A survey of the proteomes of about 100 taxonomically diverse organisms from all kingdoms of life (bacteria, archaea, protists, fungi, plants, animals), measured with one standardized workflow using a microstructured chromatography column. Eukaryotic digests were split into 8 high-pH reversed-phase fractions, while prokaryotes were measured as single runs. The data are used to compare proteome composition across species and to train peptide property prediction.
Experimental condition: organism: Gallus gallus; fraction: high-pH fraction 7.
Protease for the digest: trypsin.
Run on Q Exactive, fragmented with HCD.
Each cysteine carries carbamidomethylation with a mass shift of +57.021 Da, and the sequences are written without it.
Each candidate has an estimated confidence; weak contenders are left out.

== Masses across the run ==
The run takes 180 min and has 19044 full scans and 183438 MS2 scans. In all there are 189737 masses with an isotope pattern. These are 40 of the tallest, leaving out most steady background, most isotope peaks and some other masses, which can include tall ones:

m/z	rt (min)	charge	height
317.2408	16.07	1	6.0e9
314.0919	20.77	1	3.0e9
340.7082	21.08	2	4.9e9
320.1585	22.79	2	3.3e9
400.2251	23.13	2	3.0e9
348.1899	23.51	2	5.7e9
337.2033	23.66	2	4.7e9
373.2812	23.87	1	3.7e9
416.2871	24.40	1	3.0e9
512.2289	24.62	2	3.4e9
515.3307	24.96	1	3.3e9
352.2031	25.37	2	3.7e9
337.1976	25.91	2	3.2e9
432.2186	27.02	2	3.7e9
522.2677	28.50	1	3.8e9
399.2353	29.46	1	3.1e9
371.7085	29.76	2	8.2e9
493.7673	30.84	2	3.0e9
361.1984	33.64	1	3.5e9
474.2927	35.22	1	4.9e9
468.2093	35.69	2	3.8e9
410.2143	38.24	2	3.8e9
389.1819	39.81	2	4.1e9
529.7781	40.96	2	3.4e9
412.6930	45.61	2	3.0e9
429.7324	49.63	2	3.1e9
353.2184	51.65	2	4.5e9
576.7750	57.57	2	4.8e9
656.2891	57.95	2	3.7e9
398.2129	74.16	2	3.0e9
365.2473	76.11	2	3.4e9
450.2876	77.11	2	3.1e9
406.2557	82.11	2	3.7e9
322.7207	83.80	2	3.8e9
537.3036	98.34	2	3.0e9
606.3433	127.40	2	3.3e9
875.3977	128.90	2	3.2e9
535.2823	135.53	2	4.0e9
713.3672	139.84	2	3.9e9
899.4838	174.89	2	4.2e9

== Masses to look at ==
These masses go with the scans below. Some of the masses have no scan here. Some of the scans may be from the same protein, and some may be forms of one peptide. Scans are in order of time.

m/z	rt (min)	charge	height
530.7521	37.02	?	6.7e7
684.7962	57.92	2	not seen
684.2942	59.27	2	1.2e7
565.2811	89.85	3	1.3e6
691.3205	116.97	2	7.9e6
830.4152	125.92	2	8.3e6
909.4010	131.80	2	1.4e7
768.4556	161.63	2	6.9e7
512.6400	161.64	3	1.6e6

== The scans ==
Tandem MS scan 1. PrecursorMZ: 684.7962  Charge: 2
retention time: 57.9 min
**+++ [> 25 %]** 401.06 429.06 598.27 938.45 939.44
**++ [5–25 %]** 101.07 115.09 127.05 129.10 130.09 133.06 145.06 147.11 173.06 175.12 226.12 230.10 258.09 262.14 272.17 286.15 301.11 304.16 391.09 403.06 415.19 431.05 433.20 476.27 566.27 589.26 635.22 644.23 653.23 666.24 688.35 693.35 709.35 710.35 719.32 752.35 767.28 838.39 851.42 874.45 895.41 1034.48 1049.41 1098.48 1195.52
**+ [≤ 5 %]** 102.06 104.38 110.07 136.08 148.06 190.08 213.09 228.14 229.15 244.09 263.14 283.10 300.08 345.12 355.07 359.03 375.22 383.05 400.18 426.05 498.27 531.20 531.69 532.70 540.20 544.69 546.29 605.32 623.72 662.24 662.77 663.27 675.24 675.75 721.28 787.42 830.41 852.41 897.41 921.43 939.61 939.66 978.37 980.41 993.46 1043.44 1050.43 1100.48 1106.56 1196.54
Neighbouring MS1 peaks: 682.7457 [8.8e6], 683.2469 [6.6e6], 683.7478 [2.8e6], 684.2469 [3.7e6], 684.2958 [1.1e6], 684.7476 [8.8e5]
Peak annotations:
mz,ion
102.06,imm E
129.10,y1-H2O+
130.09,y1-NH3+
145.06,a2+
147.11,y1+
173.06,b2+
262.14,y2+
345.12,internal PCS
375.22,y3+
476.27,y4+
566.27,y10-CH4SO++
589.26,y10-H2O++
598.27,y10++
605.32,y5+
688.35,y6-CH4SO+
752.35,y6+
787.42,y7-CH4SO+
851.42,y7+
874.45,y8-CH4SO+
921.43,y8-NH3+
938.45,y8+
1034.48,y9-CH4SO+
1098.48,y9+
Assignment: GDPCSVM(ox)ETIDK selected as M+1 (confidence 0.99)
From: catechol O-methyltransferase (COMT, A0A8V1A5Z7)

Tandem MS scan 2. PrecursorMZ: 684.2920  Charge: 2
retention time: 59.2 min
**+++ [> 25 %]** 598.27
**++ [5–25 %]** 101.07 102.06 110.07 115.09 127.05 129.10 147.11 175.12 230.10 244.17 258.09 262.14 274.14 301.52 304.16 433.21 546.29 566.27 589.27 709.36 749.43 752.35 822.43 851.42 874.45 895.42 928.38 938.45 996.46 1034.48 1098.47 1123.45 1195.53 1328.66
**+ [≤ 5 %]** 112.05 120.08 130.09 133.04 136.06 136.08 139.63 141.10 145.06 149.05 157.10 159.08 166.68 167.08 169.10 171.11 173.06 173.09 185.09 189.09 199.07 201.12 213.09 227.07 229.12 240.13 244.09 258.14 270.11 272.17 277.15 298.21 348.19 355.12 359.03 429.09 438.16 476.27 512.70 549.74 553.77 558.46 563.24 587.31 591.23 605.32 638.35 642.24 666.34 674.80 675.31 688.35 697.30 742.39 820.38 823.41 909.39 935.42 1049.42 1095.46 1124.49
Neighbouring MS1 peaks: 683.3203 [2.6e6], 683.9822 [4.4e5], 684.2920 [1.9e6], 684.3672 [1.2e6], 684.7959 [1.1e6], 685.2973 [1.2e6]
Peak annotations:
mz,ion
102.06,imm E
129.10,y1-H2O+
130.09,y1-NH3+
133.04,imm C(cam)
145.06,a2+
147.11,y1+
173.06,b2+
262.14,y2+
270.11,b3+
476.27,y4+
549.74,y9++
566.27,y10-CH4SO++
589.27,y10-H2O++
598.27,y10++
605.32,y5+
752.35,y6+
851.42,y7+
874.45,y8-CH4SO+
938.45,y8+
1034.48,y9-CH4SO+
1098.47,y9+
1195.53,y10+
Assignment: GDPCSVM(ox)ETIDK (confidence 0.99)
From: catechol O-methyltransferase (COMT, A0A8V1A5Z7)

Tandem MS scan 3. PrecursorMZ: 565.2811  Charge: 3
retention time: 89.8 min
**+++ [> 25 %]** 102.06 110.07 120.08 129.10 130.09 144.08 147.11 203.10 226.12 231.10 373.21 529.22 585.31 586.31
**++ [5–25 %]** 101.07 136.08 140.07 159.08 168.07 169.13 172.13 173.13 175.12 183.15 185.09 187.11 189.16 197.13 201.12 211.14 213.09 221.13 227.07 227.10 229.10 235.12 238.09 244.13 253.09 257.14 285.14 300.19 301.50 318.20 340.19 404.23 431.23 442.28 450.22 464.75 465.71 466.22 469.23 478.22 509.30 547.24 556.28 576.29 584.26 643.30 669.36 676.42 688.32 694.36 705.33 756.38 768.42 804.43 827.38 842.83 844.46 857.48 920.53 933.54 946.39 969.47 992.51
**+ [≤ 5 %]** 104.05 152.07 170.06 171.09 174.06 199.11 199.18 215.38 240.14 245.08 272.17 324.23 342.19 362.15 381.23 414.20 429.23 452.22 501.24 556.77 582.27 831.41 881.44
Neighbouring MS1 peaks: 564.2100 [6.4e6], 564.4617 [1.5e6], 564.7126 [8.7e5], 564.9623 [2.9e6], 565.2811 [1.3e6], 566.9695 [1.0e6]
Peak annotations: none
Assignment: not identified

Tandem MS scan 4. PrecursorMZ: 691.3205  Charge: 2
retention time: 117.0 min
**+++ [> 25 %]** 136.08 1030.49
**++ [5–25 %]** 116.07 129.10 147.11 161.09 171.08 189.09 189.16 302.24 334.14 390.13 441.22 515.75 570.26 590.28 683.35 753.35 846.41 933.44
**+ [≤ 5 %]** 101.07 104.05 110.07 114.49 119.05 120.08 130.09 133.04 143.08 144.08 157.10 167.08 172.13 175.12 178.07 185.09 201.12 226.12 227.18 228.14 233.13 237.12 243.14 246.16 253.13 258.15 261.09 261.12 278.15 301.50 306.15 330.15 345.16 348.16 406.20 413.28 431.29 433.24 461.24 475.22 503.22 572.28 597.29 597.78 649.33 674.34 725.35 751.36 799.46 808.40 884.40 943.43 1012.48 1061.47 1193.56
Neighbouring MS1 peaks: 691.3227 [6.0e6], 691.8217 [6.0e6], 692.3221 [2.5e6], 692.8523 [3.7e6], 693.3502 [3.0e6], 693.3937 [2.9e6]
Peak annotations:
mz,ion
104.05,imm M
129.10,y1-H2O+
130.09,y1-NH3+
136.08,imm Y
147.11,y1+
157.10,internal PS-CO
161.09,a2+
167.08,internal PS-H2O
171.08,b2-H2O+
185.09,internal PS
189.09,b2+
243.14,internal LE
261.12,y2-NH3+
278.15,y2+
330.15,internal YPS-H2O
334.14,b3-H2O+
348.16,internal YPS
406.20,internal YLE
441.22,y3+
461.24,internal PSYL
515.75,y8++
570.26,y4+
590.28,internal PSYLE
597.29,y9++
683.35,y5+
753.35,internal PSYLEY
846.41,y6+
933.44,y7+
1012.48,y8-H2O+
1030.49,y8+
1193.56,y9+
Assignment: STYPSYLEYMK (confidence 0.99)
From: catechol O-methyltransferase (COMT, A0A8V1A5Z7)

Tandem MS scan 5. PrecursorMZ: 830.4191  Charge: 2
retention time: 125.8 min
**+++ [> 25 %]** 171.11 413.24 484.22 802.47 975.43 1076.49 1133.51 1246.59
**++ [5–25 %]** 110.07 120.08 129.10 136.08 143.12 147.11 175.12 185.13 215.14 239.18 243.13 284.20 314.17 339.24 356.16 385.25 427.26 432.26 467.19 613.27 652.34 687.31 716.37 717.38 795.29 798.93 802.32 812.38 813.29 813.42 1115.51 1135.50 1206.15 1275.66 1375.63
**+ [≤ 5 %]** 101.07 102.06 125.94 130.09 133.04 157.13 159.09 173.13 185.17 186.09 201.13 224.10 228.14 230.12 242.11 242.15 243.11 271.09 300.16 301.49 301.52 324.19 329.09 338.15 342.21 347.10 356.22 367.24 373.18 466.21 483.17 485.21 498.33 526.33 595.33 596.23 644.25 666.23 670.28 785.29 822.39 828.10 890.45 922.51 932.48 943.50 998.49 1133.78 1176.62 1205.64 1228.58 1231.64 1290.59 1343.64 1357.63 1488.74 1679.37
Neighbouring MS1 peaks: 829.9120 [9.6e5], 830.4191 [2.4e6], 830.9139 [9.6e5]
Peak annotations:
mz,ion
102.06,imm E
133.04,imm C(cam)
136.08,imm Y
143.12,a2+
157.13,internal AL-CO
171.11,b2+
175.12,y1+
185.13,internal AL
215.14,internal LE-CO
243.13,internal LE
284.20,b3+
300.16,internal ELG
314.17,internal ALE
356.22,internal LEL
385.25,a4+
413.24,b4+
427.26,internal ALEL
432.26,y4+
498.33,a5+
526.33,b5+
595.33,y5+
652.34,y6+
812.38,y7+
975.43,y8+
1076.49,y9+
1115.51,y10-H2O+
1133.51,y10+
1228.58,y11-H2O+
1246.59,y11+
1357.63,y12-H2O+
1375.63,y12+
1488.74,y13+
Assignment: VALELGTYCGYSAVR selected as M+1 (confidence 0.99)
From: catechol O-methyltransferase (COMT, A0A8V1A5Z7)

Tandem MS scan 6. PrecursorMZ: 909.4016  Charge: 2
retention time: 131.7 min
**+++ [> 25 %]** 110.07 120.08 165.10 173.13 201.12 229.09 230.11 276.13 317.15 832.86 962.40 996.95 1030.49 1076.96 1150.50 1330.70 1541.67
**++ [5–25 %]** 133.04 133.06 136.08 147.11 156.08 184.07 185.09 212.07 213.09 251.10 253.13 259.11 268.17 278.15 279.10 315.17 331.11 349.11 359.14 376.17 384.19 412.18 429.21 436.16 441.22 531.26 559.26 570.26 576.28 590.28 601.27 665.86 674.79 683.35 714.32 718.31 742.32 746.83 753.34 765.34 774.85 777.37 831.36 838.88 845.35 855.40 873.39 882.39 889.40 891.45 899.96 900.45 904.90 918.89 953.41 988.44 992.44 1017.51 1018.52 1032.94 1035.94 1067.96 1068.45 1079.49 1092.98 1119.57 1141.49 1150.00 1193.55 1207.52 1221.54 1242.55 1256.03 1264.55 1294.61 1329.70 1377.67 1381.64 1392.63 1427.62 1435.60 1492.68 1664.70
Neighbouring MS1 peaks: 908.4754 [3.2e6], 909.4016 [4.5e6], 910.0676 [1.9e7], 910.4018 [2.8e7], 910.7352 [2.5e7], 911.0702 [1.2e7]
Peak annotations:
mz,ion
120.08,imm F
133.04,imm C(cam)
136.08,imm Y
147.11,y1+
259.11,b2-NH3+
276.13,b2+
278.15,y2+
436.16,b3+
441.22,y3+
570.26,y4+
590.28,internal PSYLE
683.35,y5+
753.34,internal PSYLEY
1030.49,y8+
1193.55,y9+
1294.61,y10+
1381.64,y11+
1541.67,y12+
Assignment: FQCSTYPSYLEYMK selected as M+1 (confidence 0.99)
From: catechol O-methyltransferase (COMT, A0A8V1A5Z7)

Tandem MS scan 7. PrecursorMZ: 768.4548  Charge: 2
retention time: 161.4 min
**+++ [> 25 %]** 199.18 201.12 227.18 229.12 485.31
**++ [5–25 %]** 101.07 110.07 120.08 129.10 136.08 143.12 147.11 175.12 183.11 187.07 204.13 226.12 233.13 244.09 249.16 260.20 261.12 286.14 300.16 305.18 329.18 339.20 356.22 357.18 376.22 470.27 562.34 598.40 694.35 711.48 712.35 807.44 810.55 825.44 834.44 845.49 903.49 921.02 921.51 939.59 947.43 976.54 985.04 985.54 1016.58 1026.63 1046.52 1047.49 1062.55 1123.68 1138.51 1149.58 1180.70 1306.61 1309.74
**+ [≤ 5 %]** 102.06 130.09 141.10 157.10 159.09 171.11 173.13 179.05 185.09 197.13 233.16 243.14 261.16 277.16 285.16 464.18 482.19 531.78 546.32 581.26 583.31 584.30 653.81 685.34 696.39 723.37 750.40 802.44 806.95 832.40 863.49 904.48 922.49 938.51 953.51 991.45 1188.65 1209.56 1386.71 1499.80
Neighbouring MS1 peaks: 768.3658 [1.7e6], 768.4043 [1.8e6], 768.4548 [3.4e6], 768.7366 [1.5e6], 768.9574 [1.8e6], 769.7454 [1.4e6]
Peak annotations:
mz,ion
101.07,imm Q
102.06,imm E
129.10,y1-H2O+
130.09,y1-NH3+
147.11,y1+
199.18,a2+
227.18,b2+
260.20,y2+
300.16,internal LEG
339.20,internal IPQ
356.22,b3+
485.31,y4+
562.34,y10++
598.40,y5+
711.48,y6+
810.55,y7+
825.44,b8+
938.51,b9+
939.59,y8+
1026.63,y9+
1123.68,y10+
1180.70,y11+
1309.74,y12+
Assignment: LLEGPSEVIIPQLK (confidence 0.99)
From: catechol O-methyltransferase (COMT, A0A8V1A5Z7)

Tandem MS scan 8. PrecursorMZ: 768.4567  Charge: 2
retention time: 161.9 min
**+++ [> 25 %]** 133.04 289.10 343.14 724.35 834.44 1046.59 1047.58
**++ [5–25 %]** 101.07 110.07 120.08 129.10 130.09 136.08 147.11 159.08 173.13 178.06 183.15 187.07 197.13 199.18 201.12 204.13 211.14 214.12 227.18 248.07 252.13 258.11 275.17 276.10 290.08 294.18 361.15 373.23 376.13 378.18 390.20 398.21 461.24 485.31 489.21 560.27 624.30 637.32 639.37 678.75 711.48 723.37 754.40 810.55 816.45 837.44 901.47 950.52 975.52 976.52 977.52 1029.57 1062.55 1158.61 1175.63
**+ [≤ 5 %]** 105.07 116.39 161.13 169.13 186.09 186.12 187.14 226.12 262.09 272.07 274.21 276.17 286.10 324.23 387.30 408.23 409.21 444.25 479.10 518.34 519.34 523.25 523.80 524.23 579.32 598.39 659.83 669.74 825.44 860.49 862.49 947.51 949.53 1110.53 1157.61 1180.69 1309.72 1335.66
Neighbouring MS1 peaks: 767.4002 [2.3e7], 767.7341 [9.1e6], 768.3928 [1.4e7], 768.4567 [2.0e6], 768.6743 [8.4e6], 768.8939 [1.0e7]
The same precursor as scan 7. Shared peaks include scan 7's b2+, b8+, y1+, y4+, y5+, y6+, y7+ and y11+.
Peak annotations:
mz,ion
101.07,imm Q
129.10,y1-H2O+
130.09,y1-NH3+
147.11,y1+
199.18,a2+
227.18,b2+
485.31,y4+
579.32,b6-H2O+
598.39,y5+
711.48,y6+
810.55,y7+
825.44,b8+
1180.69,y11+
Assignment: LLEGPSEVIIPQLK (confidence 0.90)
From: catechol O-methyltransferase (COMT, A0A8V1A5Z7)

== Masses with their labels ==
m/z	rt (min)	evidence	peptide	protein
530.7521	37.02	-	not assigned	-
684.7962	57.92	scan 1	GDPCSVM(ox)ETIDK selected as M+1	COMT
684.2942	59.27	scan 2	GDPCSVM(ox)ETIDK	COMT
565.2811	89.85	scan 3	not assigned	-
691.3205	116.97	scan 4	STYPSYLEYMK	COMT
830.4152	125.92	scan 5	VALELGTYCGYSAVR selected as M+1	COMT
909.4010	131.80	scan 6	FQCSTYPSYLEYMK selected as M+1	COMT
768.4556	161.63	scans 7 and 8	LLEGPSEVIIPQLK	COMT
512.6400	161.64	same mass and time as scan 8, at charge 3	LLEGPSEVIIPQLK	COMT

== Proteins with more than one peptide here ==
- Scans 1, 2, 4, 5, 6, 7 and 8: 5 peptides of catechol O-methyltransferase (COMT, A0A8V1A5Z7). These scans cover residues 87-98, 128-142, 181-194 and 256-269 of its 281 residues.